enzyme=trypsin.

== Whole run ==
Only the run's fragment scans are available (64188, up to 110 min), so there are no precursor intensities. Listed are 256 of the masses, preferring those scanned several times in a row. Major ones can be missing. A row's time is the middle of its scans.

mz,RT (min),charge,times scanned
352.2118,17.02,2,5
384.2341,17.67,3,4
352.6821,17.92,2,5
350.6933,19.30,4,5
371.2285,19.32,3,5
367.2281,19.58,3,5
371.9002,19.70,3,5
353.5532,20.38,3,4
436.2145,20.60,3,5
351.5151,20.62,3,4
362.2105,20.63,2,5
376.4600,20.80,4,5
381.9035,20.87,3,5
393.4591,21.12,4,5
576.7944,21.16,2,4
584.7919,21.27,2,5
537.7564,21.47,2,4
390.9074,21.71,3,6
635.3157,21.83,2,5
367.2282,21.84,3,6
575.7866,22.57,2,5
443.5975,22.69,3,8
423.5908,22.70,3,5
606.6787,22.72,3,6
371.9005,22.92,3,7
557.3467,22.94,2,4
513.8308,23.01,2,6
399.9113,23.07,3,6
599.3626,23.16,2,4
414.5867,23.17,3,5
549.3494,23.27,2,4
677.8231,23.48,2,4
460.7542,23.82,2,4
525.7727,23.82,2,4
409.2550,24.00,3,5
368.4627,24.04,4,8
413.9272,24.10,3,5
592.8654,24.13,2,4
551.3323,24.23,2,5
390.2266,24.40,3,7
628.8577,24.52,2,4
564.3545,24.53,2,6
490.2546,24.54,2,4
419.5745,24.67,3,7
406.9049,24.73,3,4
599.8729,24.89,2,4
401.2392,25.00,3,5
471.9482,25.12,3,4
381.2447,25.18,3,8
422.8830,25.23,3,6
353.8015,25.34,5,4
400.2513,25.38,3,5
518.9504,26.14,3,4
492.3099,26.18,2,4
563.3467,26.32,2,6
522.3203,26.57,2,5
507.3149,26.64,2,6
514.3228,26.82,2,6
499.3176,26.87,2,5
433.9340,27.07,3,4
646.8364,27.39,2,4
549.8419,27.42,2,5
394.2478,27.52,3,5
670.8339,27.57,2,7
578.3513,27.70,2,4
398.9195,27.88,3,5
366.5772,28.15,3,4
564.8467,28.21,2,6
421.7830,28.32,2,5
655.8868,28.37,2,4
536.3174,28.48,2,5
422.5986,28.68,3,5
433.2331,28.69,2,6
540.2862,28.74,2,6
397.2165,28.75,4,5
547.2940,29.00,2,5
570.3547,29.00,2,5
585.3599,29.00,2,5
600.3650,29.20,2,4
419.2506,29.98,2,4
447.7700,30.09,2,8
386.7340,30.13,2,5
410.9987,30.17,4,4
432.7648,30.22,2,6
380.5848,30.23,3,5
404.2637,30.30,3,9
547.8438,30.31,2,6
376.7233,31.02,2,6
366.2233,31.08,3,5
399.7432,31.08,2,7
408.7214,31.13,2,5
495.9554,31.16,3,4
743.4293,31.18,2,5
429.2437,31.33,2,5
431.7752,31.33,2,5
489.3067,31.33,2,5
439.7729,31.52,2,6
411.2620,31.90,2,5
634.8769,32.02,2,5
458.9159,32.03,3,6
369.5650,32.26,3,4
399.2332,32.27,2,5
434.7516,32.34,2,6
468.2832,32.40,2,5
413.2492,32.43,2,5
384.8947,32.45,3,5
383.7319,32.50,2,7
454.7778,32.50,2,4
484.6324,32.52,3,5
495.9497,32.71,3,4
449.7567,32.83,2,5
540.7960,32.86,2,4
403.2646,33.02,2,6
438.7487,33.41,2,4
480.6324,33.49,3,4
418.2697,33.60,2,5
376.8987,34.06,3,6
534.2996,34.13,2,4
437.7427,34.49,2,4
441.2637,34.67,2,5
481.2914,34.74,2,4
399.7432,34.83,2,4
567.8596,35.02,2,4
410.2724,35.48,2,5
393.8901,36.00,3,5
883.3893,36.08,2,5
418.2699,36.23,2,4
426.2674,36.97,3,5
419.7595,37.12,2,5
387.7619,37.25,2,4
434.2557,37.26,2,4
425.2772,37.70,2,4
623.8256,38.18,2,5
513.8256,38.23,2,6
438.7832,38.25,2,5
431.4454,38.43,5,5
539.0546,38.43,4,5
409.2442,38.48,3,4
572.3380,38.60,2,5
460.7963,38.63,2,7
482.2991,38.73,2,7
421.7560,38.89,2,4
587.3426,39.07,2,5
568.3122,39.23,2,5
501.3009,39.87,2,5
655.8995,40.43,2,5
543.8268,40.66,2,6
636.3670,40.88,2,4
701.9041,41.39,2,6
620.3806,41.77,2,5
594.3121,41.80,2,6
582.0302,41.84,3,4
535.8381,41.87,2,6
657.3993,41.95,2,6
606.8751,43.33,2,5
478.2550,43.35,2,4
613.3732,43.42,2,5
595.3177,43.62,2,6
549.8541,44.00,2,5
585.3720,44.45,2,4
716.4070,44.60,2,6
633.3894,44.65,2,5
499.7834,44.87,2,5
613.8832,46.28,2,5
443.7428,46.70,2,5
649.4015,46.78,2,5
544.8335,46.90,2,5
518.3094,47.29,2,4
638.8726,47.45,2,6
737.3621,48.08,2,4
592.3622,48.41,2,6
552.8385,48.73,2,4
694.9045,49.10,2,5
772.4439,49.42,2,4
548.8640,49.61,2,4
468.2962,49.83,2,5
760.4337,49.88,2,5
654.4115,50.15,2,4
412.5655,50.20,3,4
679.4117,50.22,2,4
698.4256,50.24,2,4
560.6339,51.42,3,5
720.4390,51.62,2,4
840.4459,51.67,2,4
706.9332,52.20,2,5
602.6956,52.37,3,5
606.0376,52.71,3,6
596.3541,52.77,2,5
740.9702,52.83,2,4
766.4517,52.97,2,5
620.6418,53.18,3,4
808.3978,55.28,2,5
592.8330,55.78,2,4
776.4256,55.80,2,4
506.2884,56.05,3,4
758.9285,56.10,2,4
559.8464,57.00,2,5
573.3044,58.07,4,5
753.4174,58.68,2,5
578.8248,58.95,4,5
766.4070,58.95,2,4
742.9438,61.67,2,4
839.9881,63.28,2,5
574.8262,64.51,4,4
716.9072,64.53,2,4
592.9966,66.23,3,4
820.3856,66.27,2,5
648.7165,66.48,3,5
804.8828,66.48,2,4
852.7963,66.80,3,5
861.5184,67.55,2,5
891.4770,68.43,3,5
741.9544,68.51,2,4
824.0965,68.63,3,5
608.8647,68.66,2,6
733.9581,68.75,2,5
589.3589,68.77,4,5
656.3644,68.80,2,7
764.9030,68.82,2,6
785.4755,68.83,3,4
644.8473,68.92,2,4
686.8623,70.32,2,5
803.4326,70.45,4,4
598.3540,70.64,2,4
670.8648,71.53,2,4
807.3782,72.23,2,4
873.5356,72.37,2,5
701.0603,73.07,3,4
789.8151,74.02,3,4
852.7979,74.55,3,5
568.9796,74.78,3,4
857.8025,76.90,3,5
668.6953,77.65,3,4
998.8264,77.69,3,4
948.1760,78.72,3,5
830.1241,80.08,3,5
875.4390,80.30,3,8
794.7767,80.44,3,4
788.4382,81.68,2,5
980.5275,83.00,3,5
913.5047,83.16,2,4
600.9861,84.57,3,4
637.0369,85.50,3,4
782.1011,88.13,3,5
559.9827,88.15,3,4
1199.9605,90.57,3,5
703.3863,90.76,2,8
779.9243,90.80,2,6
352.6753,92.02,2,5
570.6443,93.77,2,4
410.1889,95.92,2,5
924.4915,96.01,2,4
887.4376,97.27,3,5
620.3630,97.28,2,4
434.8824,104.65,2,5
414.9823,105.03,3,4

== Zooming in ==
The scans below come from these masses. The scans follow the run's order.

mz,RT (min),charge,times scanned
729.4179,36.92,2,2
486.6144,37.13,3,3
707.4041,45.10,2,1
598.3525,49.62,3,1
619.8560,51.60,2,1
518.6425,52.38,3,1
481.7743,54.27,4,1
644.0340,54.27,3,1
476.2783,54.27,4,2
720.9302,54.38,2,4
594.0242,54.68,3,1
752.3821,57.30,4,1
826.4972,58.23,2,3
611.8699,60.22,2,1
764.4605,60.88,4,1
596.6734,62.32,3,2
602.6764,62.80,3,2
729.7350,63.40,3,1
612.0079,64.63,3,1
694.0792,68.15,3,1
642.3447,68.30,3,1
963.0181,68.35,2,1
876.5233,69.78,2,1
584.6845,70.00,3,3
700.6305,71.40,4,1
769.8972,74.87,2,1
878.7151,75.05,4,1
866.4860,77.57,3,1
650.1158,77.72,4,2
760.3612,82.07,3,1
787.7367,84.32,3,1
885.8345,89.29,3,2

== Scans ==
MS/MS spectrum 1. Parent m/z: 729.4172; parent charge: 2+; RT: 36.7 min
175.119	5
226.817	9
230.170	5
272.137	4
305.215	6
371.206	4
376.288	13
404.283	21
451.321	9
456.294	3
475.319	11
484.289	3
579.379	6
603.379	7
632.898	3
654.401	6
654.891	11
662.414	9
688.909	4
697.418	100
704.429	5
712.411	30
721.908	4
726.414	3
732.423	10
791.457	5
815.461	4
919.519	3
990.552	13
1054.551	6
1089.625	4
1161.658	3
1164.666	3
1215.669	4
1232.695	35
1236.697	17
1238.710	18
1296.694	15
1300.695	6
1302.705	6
Interpretation: (+304.21)-VAQEM(+15.99)QK(+304.21), 0.99
Explained peaks:
697.42	precursor-CH4SO++
404.28	b1+
990.55	y6-CH4SO+
376.29	a1+
475.32	b2+
732.42	b4+
662.41	y3-CH4SO+
451.32	y1+
603.38	b3+
305.22	cleaved tag
579.38	y2+
1054.55	y6+
791.46	y4-CH4SO+
704.43	a4+
815.46	b5-CH4SO+
919.52	y5-CH4SO+
726.41	y3+

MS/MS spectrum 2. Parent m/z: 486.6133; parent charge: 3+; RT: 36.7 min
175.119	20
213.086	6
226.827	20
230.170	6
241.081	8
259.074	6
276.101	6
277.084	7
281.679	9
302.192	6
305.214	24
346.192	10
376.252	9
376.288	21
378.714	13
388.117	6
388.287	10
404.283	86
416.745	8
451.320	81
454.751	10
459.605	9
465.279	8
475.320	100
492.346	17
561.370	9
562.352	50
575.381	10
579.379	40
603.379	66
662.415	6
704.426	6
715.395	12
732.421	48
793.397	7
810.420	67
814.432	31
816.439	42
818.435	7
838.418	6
Same neutral mass as scan 1, at another charge and at about the same time. Shared peaks include scan 1's b1+, b2+, b3+, b4+, y1+ and y2+.
Interpretation: (+304.21)-VAQEM(+15.99)QK(+304.21), 0.99
Explained peaks:
475.32	b2+
404.28	b1+
451.32	y1+
603.38	b3+
562.35	y2-NH3+
732.42	b4+
579.38	y2+
305.21	cleaved tag
376.29	a1+
715.40	b4-NH3+
575.38	a3+
281.68	y2-NH3++
561.37	y2-H2O+
465.28	precursor-CH4SO+++
277.08	internal EM(+15.99)
662.42	y3-CH4SO+
704.43	a4+
259.07	internal EM(+15.99)-H2O
276.10	internal M(+15.99)Q

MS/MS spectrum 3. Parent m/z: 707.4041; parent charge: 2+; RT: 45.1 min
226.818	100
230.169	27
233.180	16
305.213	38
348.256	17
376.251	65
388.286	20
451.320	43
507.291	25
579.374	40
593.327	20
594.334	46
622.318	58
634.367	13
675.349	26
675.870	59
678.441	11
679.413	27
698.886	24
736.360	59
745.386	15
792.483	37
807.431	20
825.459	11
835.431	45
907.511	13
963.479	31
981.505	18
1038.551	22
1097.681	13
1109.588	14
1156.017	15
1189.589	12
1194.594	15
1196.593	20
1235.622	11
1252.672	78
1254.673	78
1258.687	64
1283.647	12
Interpretation: (+304.21)-AMDNVQK(+304.21), 0.99
Explained peaks:
376.25	b1+
736.36	b4+
622.32	b3+
594.33	a3+
835.43	b5+
451.32	y1+
579.37	y2+
305.21	cleaved tag
792.48	y4+
963.48	b6+
507.29	b2+
698.89	precursor-NH3++
1038.55	y6+
807.43	a5+
348.26	a1+
907.51	y5+
678.44	y3+

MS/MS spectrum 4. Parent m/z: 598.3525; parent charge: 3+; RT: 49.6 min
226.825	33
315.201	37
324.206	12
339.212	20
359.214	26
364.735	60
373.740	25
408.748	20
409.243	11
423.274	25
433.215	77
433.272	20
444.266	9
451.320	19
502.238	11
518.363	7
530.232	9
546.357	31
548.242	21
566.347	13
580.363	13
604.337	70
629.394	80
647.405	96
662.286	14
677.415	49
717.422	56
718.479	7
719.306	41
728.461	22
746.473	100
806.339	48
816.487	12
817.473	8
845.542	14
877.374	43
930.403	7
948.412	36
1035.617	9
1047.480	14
Interpretation: (+304.21)-GGGQIVAAGTPEK(+304.21), 0.99
Explained peaks:
604.34	b4+
717.42	b5+
677.42	y3+
339.21	y3++
451.32	y1+
580.36	y2+
816.49	b6+
409.24	y5-H2O++
817.47	y5-H2O+

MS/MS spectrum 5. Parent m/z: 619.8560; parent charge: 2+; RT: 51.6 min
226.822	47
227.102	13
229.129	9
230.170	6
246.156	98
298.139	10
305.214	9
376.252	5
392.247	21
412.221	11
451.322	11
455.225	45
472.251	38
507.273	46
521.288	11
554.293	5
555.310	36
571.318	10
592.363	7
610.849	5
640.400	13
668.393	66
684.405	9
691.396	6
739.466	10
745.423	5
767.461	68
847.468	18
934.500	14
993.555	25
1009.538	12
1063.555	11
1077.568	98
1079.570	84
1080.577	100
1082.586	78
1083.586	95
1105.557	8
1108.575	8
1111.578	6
Interpretation: (+304.21)-SYIVPEAR, 0.99
Explained peaks:
246.16	y2+
767.46	b4+
668.39	b3+
455.23	y4-NH3+
472.25	y4+
555.31	b2+
993.56	b6+
392.25	b1+
847.47	y7+
640.40	a3+
571.32	y5+
298.14	internal PEA
739.47	a4+
229.13	y2-NH3+
305.21	cleaved tag
684.41	y6+
610.85	precursor-H2O++
554.29	y5-NH3+

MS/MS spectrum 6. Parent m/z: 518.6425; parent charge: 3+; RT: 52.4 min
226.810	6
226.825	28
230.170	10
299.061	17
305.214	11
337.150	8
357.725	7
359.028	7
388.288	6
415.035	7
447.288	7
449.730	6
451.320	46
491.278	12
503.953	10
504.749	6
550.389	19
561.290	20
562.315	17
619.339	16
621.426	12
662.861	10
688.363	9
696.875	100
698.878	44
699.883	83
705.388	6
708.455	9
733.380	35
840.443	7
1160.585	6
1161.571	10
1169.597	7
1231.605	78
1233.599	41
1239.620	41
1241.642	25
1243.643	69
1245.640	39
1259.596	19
Interpretation: (+304.21)-DAAGNLSAVK(+304.21), 0.99
Explained peaks:
451.32	y1+
733.38	b5+
550.39	y2+
562.32	b3+
619.34	b4+
491.28	b2+
621.43	y3+
305.21	cleaved tag
708.46	y4+
705.39	a5+

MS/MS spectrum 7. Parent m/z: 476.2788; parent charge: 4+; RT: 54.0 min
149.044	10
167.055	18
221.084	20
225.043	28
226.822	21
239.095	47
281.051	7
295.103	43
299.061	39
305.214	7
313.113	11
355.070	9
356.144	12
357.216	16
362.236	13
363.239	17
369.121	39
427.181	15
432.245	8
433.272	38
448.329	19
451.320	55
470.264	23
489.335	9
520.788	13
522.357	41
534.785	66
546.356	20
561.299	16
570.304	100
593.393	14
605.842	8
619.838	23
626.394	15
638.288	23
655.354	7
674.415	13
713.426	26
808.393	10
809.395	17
Interpretation: (+304.21)-LAHSPEEAVAAAK(+304.21), 0.99
Explained peaks:
570.30	b8++
534.79	b7++
451.32	y1+
522.36	y2+
713.43	b4+
470.26	b6++
619.84	b9++
561.30	b8-H2O++
357.22	b4++
626.39	b3+
427.18	internal PEEA
593.39	y3+
356.14	internal PEE
489.34	b2+
305.21	cleaved tag
655.35	b10++

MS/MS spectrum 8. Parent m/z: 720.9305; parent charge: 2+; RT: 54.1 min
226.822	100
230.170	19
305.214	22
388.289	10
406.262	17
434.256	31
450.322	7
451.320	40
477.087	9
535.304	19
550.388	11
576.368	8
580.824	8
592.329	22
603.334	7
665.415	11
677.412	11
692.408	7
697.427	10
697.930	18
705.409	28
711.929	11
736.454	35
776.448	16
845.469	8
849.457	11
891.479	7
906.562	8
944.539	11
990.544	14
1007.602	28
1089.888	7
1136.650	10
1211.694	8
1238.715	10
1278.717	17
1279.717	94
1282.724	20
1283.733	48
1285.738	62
Interpretation: (+304.21)-ETQIDVK(+304.21), 0.65; else none of these, 0.35
Explained peaks:
451.32	y1+
434.26	b1+
1007.60	y6+
305.21	cleaved tag
535.30	b2+
406.26	a1+
776.45	b4+
990.54	b6+
711.93	precursor-H2O++
665.42	y3+
550.39	y2+
906.56	y5+
891.48	b5+

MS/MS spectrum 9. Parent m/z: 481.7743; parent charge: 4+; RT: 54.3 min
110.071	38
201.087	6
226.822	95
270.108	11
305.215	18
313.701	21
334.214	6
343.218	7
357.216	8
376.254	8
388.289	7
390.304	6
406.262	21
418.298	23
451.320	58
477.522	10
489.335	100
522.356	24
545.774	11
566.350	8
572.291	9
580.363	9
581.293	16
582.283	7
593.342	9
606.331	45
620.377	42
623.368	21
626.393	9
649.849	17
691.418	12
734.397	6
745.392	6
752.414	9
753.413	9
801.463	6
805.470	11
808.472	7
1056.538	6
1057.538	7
Relative to scan 7, the neutral mass is about 21.98 Da heavier. Recurring here: scan 7's b2+, b3+, b4++, y1+ and y2+. Shifted by that mass, divided by the ion's charge: scan 7's b7++ to 545.77, b8++ to 581.29.
Interpretation: (+304.21)-LAHSPEEAVAAAK(+304.21) plus a sodium ion in place of a proton (+21.982 Da), site not determined, 0.90
Explained peaks:
489.34	b2+
451.32	y1+
606.33	y9++
110.07	immonium H
522.36	y2+
418.30	b1+
313.70	b3++
305.22	cleaved tag
649.85	y10++
581.29	b8++
545.77	b7++
477.52	precursor-NH3++++
626.39	b3+
572.29	b8-H2O++
357.22	b4++
390.30	a1+
201.09	internal EA

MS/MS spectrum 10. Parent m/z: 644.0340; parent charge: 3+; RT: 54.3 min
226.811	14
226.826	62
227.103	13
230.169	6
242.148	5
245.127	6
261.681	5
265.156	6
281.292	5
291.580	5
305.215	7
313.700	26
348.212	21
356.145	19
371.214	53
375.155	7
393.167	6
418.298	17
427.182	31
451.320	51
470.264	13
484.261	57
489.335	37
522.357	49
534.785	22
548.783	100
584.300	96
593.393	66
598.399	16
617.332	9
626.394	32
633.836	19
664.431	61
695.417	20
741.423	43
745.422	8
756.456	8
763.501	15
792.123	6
Against scan 7, this peptide measures about 27.99 Da heavier. The peaks in common include that scan's b2+, b3+, y1+, y2+ and y3+. Moved by the same mass, divided by the ion's charge: that scan's b4+ to 741.42, b4++ to 371.21, b6++ to 484.26, b7++ to 548.78, b8++ to 584.30.
Interpretation: (+304.21)-LAHS(+27.99)PEEAVAAAK(+304.21), 0.90
Explained peaks:
548.78	b7++
584.30	b8++
593.39	y3+
664.43	y4+
484.26	b6++
371.21	b4++
451.32	y1+
522.36	y2+
741.42	b4+
489.34	b2+
626.39	b3+
427.18	internal PEEA
313.70	b3++
356.15	internal PEE
633.84	b9++
418.30	b1+
598.40	a3+
763.50	y5+
227.10	internal PE
305.22	cleaved tag
242.15	internal AVA
261.68	y2++

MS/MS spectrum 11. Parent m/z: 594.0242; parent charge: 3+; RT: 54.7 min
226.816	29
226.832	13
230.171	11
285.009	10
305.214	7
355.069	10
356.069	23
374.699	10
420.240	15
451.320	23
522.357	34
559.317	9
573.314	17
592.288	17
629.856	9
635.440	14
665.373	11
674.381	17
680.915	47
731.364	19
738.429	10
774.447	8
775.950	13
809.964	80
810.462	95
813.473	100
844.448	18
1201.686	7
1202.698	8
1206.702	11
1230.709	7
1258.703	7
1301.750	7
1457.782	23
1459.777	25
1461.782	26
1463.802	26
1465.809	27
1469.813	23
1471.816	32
Interpretation: (+304.21)-DGDRLVGQIAK(+304.21), 0.99
Explained peaks:
680.92	y10++
522.36	y2+
451.32	y1+
731.36	b4-NH3+
844.45	b5-NH3+
573.31	b8++
592.29	b3+
420.24	b1+
635.44	y3+
665.37	b10++
374.70	b4++
629.86	b9++
305.21	cleaved tag
1230.71	a9+
1258.70	b9+

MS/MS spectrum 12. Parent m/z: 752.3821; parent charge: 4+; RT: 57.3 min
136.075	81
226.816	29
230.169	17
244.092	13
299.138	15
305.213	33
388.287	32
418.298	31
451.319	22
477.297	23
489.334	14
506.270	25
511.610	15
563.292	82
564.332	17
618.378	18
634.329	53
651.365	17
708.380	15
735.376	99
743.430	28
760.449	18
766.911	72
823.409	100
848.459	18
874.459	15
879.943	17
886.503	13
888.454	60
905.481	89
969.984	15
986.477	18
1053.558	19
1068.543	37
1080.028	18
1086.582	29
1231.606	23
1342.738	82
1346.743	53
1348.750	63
Interpretation: (+304.21)-TASSGDYNK(+304.21)N(+0.98)QYYGITAGPAYR, 0.50; else (+304.21)-TASSGDYNK(+304.21)NQ(+0.98)YYGITAGPAYR, 0.45
The peaks do not settle the modification site.
Explained peaks (first sequence):
823.41	b6+
735.38	y7+
905.48	y9+
563.29	y5+
136.08	immonium Y
766.91	b9++
888.45	b11++
634.33	y6+
1068.54	y10+
305.21	cleaved tag
506.27	y4+
1231.61	y11+
477.30	b2+
1080.03	b14++
848.46	y8+
986.48	b7+
564.33	b3+
651.37	b4+
879.94	b11-NH3++
969.98	b12++
708.38	b5+
244.09	internal N(+0.98)Q

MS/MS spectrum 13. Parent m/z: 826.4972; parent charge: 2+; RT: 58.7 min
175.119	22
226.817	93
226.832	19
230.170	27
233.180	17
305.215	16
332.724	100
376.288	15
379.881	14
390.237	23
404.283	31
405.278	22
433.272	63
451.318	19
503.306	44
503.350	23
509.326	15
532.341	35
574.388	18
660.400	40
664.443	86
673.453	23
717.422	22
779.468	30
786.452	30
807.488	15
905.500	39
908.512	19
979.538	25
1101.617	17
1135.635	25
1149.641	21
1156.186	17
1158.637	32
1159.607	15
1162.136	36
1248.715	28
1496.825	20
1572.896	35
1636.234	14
Interpretation: (+304.21)-VVAVGDQVEK(+304.21), 0.99
Explained peaks:
404.28	b1+
1248.72	y9+
979.54	y6+
673.45	b4+
503.35	b2+
1149.64	y8+
451.32	y1+
574.39	b3+
305.22	cleaved tag
376.29	a1+
807.49	y4+

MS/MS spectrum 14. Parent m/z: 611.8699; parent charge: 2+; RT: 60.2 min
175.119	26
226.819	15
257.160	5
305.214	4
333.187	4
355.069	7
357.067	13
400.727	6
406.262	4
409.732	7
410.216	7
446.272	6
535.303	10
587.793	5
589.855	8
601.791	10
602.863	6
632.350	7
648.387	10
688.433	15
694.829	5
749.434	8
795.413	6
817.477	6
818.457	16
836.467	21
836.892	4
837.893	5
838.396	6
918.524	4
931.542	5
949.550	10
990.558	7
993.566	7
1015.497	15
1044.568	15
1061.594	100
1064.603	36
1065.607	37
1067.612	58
Interpretation: (+304.21)-TELTSIVR, 0.99
Explained peaks:
175.12	y1+
836.47	b5+
818.46	b5-H2O+
688.43	y6+
535.30	b2+
648.39	b3+
949.55	b6+
749.43	b4+
400.73	y7-NH3++
602.86	precursor-H2O++
817.48	y7+
931.54	b6-H2O+
257.16	y2-NH3+
406.26	b1+
305.21	cleaved tag
Likely co-fragmented peptide: (+304.21)-RDQDGYYWITGR (3+), giving y3+ 333.19, y4+ 446.27, y5+ 632.35, y6+ 795.41, y8+ 1015.50

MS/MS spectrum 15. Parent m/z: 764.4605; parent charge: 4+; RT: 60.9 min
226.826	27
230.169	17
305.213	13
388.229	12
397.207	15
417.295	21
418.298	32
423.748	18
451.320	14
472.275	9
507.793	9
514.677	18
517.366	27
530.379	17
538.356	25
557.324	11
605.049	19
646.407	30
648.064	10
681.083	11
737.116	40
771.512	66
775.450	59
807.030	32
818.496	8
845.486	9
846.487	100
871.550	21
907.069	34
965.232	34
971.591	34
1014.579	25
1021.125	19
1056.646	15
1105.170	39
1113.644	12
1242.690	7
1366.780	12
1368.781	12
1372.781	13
Interpretation: (+304.21)-LVEEAPAVEAEAPK(+304.21)K(+304.21)EK(+304.21), 0.99
Explained peaks:
846.49	b5+
771.51	y5++
775.45	b4+
737.12	y12+++
1105.17	y12++
907.07	y8++
971.59	y9++
418.30	b1+
807.03	y6++
646.41	b3+
517.37	b2+
1014.58	b7+
538.36	y6+++
871.55	y7++
1021.13	y10++
605.05	y8+++
514.68	y5+++
1056.65	y11++
397.21	internal PAVE
451.32	y1+
305.21	cleaved tag
1113.64	b8+
681.08	y10+++
648.06	y9+++
818.50	a5+
1242.69	b9+

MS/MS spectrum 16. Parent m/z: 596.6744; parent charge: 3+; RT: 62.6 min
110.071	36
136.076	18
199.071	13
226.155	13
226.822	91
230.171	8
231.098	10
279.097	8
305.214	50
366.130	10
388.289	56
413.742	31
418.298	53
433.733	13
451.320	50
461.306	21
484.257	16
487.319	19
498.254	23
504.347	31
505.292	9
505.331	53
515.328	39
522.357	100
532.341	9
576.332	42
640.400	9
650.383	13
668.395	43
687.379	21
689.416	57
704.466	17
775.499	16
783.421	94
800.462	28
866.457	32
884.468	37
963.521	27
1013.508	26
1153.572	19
Interpretation: (+304.21)-LSYDTEAS(-18.01)IAK(+304.21), 0.90
Explained peaks:
522.36	y2+
783.42	b4+
418.30	b1+
505.33	b2+
305.21	cleaved tag
451.32	y1+
668.40	b3+
884.47	b5+
866.46	b5-H2O+
504.35	y2-H2O+
1013.51	b6+
487.32	b2-H2O+
1153.57	b8+
136.08	immonium Y
704.47	y4+
775.50	y5+
650.38	b3-H2O+
231.10	internal TE
366.13	internal SYD
640.40	a3+
279.10	internal YD

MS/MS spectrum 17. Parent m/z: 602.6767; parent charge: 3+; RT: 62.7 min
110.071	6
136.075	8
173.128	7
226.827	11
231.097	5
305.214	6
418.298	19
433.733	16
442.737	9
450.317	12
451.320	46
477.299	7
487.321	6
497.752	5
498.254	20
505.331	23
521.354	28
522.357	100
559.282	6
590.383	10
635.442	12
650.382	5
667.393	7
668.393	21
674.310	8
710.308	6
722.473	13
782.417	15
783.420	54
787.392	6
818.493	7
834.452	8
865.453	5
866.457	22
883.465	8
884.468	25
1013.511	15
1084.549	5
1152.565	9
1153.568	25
Relative to scan 16, the neutral mass is about 18.01 Da heavier. Recurring here: scan 16's b1+, b2+, b3+, b4+, b5+, b6+, y1+ and y2+. Shifted by that mass: that scan's y4+ to 722.47.
Interpretation: (+304.21)-LSYDTEASIAK(+304.21), 0.99
Explained peaks:
522.36	y2+
783.42	b4+
451.32	y1+
1153.57	b8-H2O+
884.47	b5+
505.33	b2+
866.46	b5-H2O+
668.39	b3+
418.30	b1+
1013.51	b6+
722.47	y4+
635.44	y3+
136.08	immonium Y
487.32	b2-H2O+
305.21	cleaved tag
231.10	internal TE
650.38	b3-H2O+
1084.55	b7+

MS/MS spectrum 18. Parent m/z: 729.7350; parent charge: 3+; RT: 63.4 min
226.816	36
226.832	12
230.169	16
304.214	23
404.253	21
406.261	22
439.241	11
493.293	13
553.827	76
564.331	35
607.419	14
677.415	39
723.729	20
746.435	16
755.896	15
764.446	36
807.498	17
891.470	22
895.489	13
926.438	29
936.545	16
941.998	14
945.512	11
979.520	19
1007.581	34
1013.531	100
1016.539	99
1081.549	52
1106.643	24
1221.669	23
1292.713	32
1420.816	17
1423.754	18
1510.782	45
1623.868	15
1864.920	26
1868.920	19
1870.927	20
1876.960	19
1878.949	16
Interpretation: (+304.21)-TSALSMADVAEAEK(+304.21)R, 0.99
Explained peaks:
553.83	y7++
1081.55	b8+
1510.78	y11+
677.42	b4+
764.45	b5+
564.33	b3+
1007.58	y6+
1292.71	y9+
1106.64	y7+
1221.67	y8+
304.21	y2++
406.26	b1+
891.47	y14++
404.25	y4++
723.73	precursor-H2O+++
1423.75	y10+
807.50	y4+
746.44	b5-H2O+
936.55	y5+
755.90	y11++
1623.87	y12+
607.42	y2+
493.29	b2+
895.49	b6+

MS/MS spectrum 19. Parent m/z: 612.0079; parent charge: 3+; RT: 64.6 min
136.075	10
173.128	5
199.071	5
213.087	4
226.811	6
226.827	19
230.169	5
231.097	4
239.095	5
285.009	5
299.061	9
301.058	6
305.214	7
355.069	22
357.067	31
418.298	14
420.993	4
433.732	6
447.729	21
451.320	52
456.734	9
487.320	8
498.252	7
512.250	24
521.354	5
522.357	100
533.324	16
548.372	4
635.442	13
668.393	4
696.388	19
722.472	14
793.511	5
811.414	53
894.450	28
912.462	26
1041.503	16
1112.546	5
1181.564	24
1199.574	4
Relative to scan 17, the neutral mass is about 27.99 Da heavier. Shared peaks include scan 17's b1+, y1+, y2+, y3+ and y4+. Shifted by that mass: scan 17's b2+ to 533.32, b3+ to 696.39, b4+ to 811.41, b5+ to 912.46, b6+ to 1041.50.
Interpretation: (+304.21)-LS(+27.99)YDTEASIAK(+304.21), 0.90
Explained peaks:
522.36	y2+
811.41	b4+
451.32	y1+
894.45	b5-H2O+
912.46	b5+
1181.56	b8-H2O+
696.39	b3+
533.32	b2+
1041.50	b6+
418.30	b1+
722.47	y4+
635.44	y3+
136.08	immonium Y
305.21	cleaved tag
793.51	y5+
1112.55	b7+
213.09	internal TE-H2O
1199.57	b8+
668.39	a3+
231.10	internal TE

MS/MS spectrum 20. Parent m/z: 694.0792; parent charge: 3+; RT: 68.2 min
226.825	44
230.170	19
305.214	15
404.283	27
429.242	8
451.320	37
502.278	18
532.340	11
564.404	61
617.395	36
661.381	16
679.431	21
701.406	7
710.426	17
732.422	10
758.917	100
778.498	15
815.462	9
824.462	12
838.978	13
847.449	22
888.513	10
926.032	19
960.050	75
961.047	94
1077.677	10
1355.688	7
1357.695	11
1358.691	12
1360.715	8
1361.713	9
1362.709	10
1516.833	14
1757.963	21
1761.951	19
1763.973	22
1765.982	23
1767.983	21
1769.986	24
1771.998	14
Interpretation: (+304.21)-VQEADRVSLVDLK(+304.21), 0.99
Explained peaks:
758.92	b11++
564.40	y2+
451.32	y1+
617.40	y8++
404.28	b1+
847.45	b5+
679.43	y3+
502.28	b6++
710.43	y10++
661.38	b3+
305.21	cleaved tag
778.50	y4+
1516.83	b11+
838.98	y12++
532.34	b2+
732.42	b4+
1077.68	y7+
815.46	b12++
701.41	b10++

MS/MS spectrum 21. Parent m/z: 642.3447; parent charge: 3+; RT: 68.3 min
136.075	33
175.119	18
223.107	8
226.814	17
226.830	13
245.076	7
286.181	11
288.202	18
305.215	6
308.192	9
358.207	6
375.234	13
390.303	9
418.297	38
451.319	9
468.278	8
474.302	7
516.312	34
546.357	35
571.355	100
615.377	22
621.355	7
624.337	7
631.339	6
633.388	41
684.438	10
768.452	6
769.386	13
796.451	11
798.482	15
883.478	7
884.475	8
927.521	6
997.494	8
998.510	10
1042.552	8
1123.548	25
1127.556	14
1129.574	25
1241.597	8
Interpretation: (+304.21)-IQSYSDENLPVSIR, 0.99
Explained peaks:
571.36	y5+
633.39	b3+
418.30	b1+
546.36	b2+
136.08	immonium Y
1129.57	y10+
615.38	b3-H2O+
175.12	y1+
288.20	y2+
798.48	y7+
1127.56	b7+
375.23	y3+
286.18	y5++
796.45	b4+
684.44	y6+
998.51	b6+
390.30	a1+
1241.60	b8+
1042.55	y9+
884.48	b5+ M+1
883.48	b5+
474.30	y4+
245.08	internal DE
927.52	y8+
305.22	cleaved tag
768.45	a4+
358.21	y3-NH3+

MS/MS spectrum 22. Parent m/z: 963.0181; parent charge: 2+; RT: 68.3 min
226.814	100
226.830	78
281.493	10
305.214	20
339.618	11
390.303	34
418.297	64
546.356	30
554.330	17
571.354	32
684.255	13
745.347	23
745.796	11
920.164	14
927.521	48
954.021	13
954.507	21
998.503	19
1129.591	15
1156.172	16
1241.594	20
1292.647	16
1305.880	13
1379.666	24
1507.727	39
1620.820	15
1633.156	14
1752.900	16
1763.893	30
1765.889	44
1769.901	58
Same neutral mass as scan 21, in a different charge state and at about the same time. The peaks in common include that scan's b1+, b2+, b6+, b8+, y5+, y8+ and y10+.
Interpretation: (+304.21)-IQSYSDENLPVSIR, 0.99
Explained peaks:
418.30	b1+
927.52	y8+
1507.73	y13+
390.30	a1+
571.35	y5+
546.36	b2+
1379.67	y12+
954.51	precursor-NH3++
305.21	cleaved tag
1241.59	b8+
998.50	b6+
554.33	y5-NH3+
1292.65	y11+
1620.82	b12-NH3+
1129.59	y10+
954.02	precursor-H2O++

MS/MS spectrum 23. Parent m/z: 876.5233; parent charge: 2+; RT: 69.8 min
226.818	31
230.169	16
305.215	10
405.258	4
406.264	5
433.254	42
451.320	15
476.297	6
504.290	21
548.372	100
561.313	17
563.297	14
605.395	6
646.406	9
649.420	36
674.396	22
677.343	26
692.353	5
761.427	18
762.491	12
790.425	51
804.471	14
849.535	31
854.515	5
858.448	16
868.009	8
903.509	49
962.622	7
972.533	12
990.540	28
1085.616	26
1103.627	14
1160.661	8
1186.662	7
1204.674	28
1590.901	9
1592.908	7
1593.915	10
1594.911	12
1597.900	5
Interpretation: (+304.21)-EENLISITPK(+304.21), 0.99
Explained peaks:
548.37	y2+
790.43	b4+
903.51	b5+
649.42	y3+
849.54	y5+
1204.67	b8+
990.54	b6+
677.34	b3+
1085.62	b7-H2O+
451.32	y1+
1103.63	b7+
563.30	b2+
972.53	b6-H2O+
305.22	cleaved tag
868.01	precursor-NH3++
962.62	y6+
1186.66	b8-H2O+
406.26	a1+

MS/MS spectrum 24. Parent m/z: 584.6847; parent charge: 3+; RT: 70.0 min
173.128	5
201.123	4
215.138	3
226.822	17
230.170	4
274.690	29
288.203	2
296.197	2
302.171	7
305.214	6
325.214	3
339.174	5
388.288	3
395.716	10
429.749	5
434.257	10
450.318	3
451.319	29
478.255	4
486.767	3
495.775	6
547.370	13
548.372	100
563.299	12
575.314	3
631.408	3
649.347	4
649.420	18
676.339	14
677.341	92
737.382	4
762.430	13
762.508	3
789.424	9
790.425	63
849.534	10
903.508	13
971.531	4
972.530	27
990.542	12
The same neutral mass as scan 23, at another charge and at about the same time. Recurring here: that scan's b3+, b4+, b5+, b6+, y1+, y2+, y3+ and y5+.
Interpretation: (+304.21)-EENLISITPK(+304.21), 0.99
Explained peaks:
548.37	y2+
677.34	b3+
790.43	b4+
451.32	y1+
274.69	y2++
972.53	b6-H2O+
649.42	y3+
903.51	b5+
762.43	a4+
563.30	b2+
990.54	b6+
434.26	b1+
849.53	y5+
302.17	internal SIT
305.21	cleaved tag
173.13	internal IS-CO
201.12	internal IS
649.35	a3+
325.21	y3++
762.51	y4+
631.41	y3-H2O+
215.14	internal IT

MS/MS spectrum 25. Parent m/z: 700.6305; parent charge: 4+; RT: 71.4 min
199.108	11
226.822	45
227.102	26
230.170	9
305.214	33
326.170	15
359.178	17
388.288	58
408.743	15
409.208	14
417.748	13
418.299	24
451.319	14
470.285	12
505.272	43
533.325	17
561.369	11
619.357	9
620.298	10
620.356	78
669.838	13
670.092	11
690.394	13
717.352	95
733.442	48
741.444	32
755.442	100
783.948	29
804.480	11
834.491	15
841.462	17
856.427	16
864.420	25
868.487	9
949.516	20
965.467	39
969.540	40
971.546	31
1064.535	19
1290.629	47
Interpretation: (+304.21)-ISDLTDQK(+304.21)PEVTFPDTQTR, 0.99
Explained peaks:
755.44	b8++
717.35	y6+
620.36	b3+
733.44	b4+
1290.63	y11+
505.27	y4+
965.47	y8+
305.21	cleaved tag
227.10	internal PE
864.42	y7+
418.30	b1+
949.52	b6+
1064.54	y9+
359.18	y6++
326.17	internal PEV
834.49	b5+
561.37	internal QK(+304.21)
199.11	internal PE-CO
620.30	y5+
868.49	b10++

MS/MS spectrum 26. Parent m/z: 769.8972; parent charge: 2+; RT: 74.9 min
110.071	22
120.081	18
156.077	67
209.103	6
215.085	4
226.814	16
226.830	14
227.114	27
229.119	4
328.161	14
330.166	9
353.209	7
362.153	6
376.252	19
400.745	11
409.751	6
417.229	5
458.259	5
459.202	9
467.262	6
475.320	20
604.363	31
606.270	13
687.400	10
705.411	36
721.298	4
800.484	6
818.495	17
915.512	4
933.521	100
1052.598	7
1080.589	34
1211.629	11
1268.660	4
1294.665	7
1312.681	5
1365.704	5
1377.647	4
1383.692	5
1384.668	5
Interpretation: (+304.21)-AVETIDFMTAH, 0.99
Explained peaks:
933.52	b6+
156.08	y1+
705.41	b4+
1080.59	b7+
604.36	b3+
227.11	y2+
110.07	immonium H
475.32	b2+
376.25	b1+
120.08	immonium F
818.50	b5+
328.16	y3+
606.27	y5+
1211.63	b8+
687.40	b4-H2O+
459.20	y4+
330.17	internal VET
1052.60	a7+
1294.67	b9-H2O+
800.48	b5-H2O+
209.10	y2-H2O+
1365.70	b10-H2O+
1312.68	b9+
721.30	y6+
229.12	internal VE
915.51	b6-H2O+

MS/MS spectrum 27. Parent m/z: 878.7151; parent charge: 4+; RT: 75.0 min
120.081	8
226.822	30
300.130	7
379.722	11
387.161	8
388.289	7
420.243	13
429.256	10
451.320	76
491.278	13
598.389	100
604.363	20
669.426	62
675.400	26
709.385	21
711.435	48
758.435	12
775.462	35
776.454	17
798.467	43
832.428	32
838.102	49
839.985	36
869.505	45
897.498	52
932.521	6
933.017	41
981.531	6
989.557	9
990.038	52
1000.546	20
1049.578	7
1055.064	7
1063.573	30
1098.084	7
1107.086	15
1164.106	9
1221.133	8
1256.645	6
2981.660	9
Interpretation: (+304.21)-DAIATVNK(+304.21)QEDANFSNNAMAEAFK(+304.21), 0.99
Explained peaks:
598.39	y2+
451.32	y1+
669.43	y3+
990.04	b13++
897.50	b11++
711.44	b8++
869.51	y5+
798.47	y4+
933.02	b12++
839.99	b10++
775.46	b9++
1063.57	b14++
675.40	b4+
604.36	b3+
1000.55	y6+
776.45	b5+
1107.09	b15++
420.24	b1+
491.28	b2+
758.44	b5-H2O+
1164.11	b16++
989.56	b7+
387.16	internal SNNA
1221.13	b17++
120.08	immonium F
300.13	internal NNA
1098.08	b15-H2O++
1055.06	b14-NH3++
1256.65	b18++
981.53	b13-NH3++

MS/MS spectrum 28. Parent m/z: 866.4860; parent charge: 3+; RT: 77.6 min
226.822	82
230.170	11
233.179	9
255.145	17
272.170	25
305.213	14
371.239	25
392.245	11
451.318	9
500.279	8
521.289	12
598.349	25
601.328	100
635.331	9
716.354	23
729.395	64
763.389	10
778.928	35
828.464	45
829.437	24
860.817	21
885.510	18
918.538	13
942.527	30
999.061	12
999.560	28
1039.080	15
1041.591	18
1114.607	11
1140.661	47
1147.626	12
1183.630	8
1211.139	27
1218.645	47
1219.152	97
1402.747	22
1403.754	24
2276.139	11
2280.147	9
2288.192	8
Interpretation: (+304.21)-SENQK(+304.21)FDVVLIDTEVPR, 0.99
Explained peaks:
601.33	y5+
729.40	b7++
1140.66	y10+
828.46	b9++
778.93	b8++
942.53	y8+
999.56	b12++ M+1
371.24	y3+
598.35	b5++
272.17	y2+
829.44	y7+
1403.75	y12+ M+1
716.35	y6+
1402.75	y12+
860.82	precursor-NH3+++
1041.59	y9+
255.15	y2-NH3+
1039.08	y15++
305.21	cleaved tag
999.06	b12++
521.29	b2+
392.25	b1+
763.39	b4+
635.33	b3+
500.28	y4+

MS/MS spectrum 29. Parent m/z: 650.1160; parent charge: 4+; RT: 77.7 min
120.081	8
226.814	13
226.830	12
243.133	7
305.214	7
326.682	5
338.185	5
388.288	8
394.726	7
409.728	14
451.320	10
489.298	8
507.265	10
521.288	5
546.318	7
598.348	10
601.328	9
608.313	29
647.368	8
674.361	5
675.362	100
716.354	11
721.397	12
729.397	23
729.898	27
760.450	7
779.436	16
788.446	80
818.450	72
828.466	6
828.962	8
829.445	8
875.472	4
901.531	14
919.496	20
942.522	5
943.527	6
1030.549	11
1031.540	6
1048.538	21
Same neutral mass as scan 28, in a different charge state and at about the same time. The peaks in common include scan 28's b2+, b5++, b7++, b9++, y5+, y6+, y7+ and y8+.
Interpretation: (+304.21)-SENQK(+304.21)FDVVLIDTEVPR, 0.90
Explained peaks:
729.90	b7++ M+1
729.40	b7++
716.35	y6+
598.35	b5++
601.33	y5+
829.45	y7+
120.08	immonium F
828.96	b9++ M+1
305.21	cleaved tag
828.47	b9++
943.53	y8+ M+1
521.29	b2+
942.52	y8+

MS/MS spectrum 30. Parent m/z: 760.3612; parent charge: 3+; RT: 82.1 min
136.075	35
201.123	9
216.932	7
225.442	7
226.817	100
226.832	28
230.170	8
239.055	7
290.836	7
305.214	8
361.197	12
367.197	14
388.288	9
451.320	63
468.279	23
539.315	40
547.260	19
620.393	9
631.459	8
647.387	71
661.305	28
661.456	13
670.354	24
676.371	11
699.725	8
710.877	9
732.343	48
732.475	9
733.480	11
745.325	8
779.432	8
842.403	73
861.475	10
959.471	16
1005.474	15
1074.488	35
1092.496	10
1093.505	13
Interpretation: (+304.21)-YAMGDYSLDNLANGEWR, 0.99
Explained peaks:
842.40	b5+
732.34	y6+
539.32	b2+
136.08	immonium Y
1074.49	y9+
661.31	y5+
670.35	b3+
468.28	b1+
547.26	y4+
959.47	y8+
1005.47	b6+
1093.51	b7+ M+1
361.20	y2+
1092.50	b7+
201.12	internal SL
305.21	cleaved tag

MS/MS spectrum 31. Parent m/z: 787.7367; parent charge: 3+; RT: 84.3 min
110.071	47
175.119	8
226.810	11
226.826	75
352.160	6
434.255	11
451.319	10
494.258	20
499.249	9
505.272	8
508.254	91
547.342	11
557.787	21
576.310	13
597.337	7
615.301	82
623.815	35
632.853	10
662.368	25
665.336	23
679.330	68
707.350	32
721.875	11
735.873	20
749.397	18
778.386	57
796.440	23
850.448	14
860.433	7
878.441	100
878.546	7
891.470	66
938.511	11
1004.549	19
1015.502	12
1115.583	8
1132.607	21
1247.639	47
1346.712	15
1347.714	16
Interpretation: (+304.21)-EIDSEHVDQILAMATSAAR, 0.99
Explained peaks:
878.44	b5+
508.25	b6++
615.30	b8++
679.33	b9++
891.47	y9+
778.39	y8+
110.07	immonium H
1247.64	y12+
707.35	y7+
662.37	b3+
557.79	b7++
1132.61	y11+
735.87	b10++
1004.55	y10+
749.40	b4+
1347.71	y13+ M+1
1346.71	y13+
850.45	a5+
576.31	y6+
1015.50	b6+
547.34	b2+
434.26	b1+
499.25	b6-H2O++
1115.58	y11-NH3+
505.27	y5+
175.12	y1+
860.43	b5-H2O+
352.16	internal HVD

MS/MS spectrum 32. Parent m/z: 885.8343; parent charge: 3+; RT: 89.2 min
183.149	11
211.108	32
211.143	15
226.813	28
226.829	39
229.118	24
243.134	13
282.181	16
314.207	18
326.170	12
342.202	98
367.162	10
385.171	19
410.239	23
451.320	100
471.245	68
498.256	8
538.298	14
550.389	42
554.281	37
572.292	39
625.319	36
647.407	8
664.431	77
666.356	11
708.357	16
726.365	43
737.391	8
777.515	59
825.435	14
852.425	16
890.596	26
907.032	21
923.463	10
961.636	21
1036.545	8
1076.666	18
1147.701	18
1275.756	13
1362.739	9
Interpretation: (+42.01)-SVIETATVPLAQQQADALLNVK(+304.21), 0.99
Explained peaks:
451.32	y1+
342.20	b3+
664.43	y3+
471.25	b4+
777.52	y4+
726.37	b7-H2O+
550.39	y2+
572.29	b5+
554.28	b5-H2O+
625.32	b6-H2O+
211.11	b2-H2O+
890.60	y5+
229.12	b2+
410.24	internal PLAQ
961.64	y6+
907.03	y14++
314.21	a3+
1147.70	y8+
1076.67	y7+
282.18	internal PLA
211.14	internal PL
825.44	b8-H2O+
538.30	internal PLAQQ
1275.76	y9+
243.13	internal IE
666.36	internal PLAQQQ
183.15	internal PL-CO
647.41	y3-NH3+

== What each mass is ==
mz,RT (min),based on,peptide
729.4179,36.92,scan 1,(+304.21)-VAQEM(+15.99)QK(+304.21)
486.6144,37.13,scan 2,(+304.21)-VAQEM(+15.99)QK(+304.21)
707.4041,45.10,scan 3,(+304.21)-AMDNVQK(+304.21)
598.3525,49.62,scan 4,(+304.21)-GGGQIVAAGTPEK(+304.21)
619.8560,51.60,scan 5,(+304.21)-SYIVPEAR
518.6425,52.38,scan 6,(+304.21)-DAAGNLSAVK(+304.21)
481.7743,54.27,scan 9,(+304.21)-LAHSPEEAVAAAK(+304.21) with a sodium ion in place of a proton (+21.982 Da); the site is not settled
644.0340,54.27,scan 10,(+304.21)-LAHS(+27.99)PEEAVAAAK(+304.21)
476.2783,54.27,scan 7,(+304.21)-LAHSPEEAVAAAK(+304.21)
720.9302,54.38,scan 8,(+304.21)-ETQIDVK(+304.21) (uncertain)
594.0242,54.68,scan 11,(+304.21)-DGDRLVGQIAK(+304.21)
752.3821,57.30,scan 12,(+304.21)-TASSGDYNK(+304.21)N(+0.98)QYYGITAGPAYR (site uncertain)
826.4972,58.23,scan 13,(+304.21)-VVAVGDQVEK(+304.21)
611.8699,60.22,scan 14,(+304.21)-TELTSIVR
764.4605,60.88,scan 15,(+304.21)-LVEEAPAVEAEAPK(+304.21)K(+304.21)EK(+304.21)
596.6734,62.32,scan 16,(+304.21)-LSYDTEAS(-18.01)IAK(+304.21)
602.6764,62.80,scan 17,(+304.21)-LSYDTEASIAK(+304.21)
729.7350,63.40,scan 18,(+304.21)-TSALSMADVAEAEK(+304.21)R
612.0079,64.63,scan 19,(+304.21)-LS(+27.99)YDTEASIAK(+304.21)
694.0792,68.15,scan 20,(+304.21)-VQEADRVSLVDLK(+304.21)
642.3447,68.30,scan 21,(+304.21)-IQSYSDENLPVSIR
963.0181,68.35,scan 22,(+304.21)-IQSYSDENLPVSIR
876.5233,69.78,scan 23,(+304.21)-EENLISITPK(+304.21)
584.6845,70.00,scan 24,(+304.21)-EENLISITPK(+304.21)
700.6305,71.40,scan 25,(+304.21)-ISDLTDQK(+304.21)PEVTFPDTQTR
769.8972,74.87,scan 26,(+304.21)-AVETIDFMTAH
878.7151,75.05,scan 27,(+304.21)-DAIATVNK(+304.21)QEDANFSNNAMAEAFK(+304.21)
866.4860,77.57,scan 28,(+304.21)-SENQK(+304.21)FDVVLIDTEVPR
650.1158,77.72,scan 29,(+304.21)-SENQK(+304.21)FDVVLIDTEVPR
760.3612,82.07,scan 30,(+304.21)-YAMGDYSLDNLANGEWR
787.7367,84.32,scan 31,(+304.21)-EIDSEHVDQILAMATSAAR
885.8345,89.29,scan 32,(+42.01)-SVIETATVPLAQQQADALLNVK(+304.21)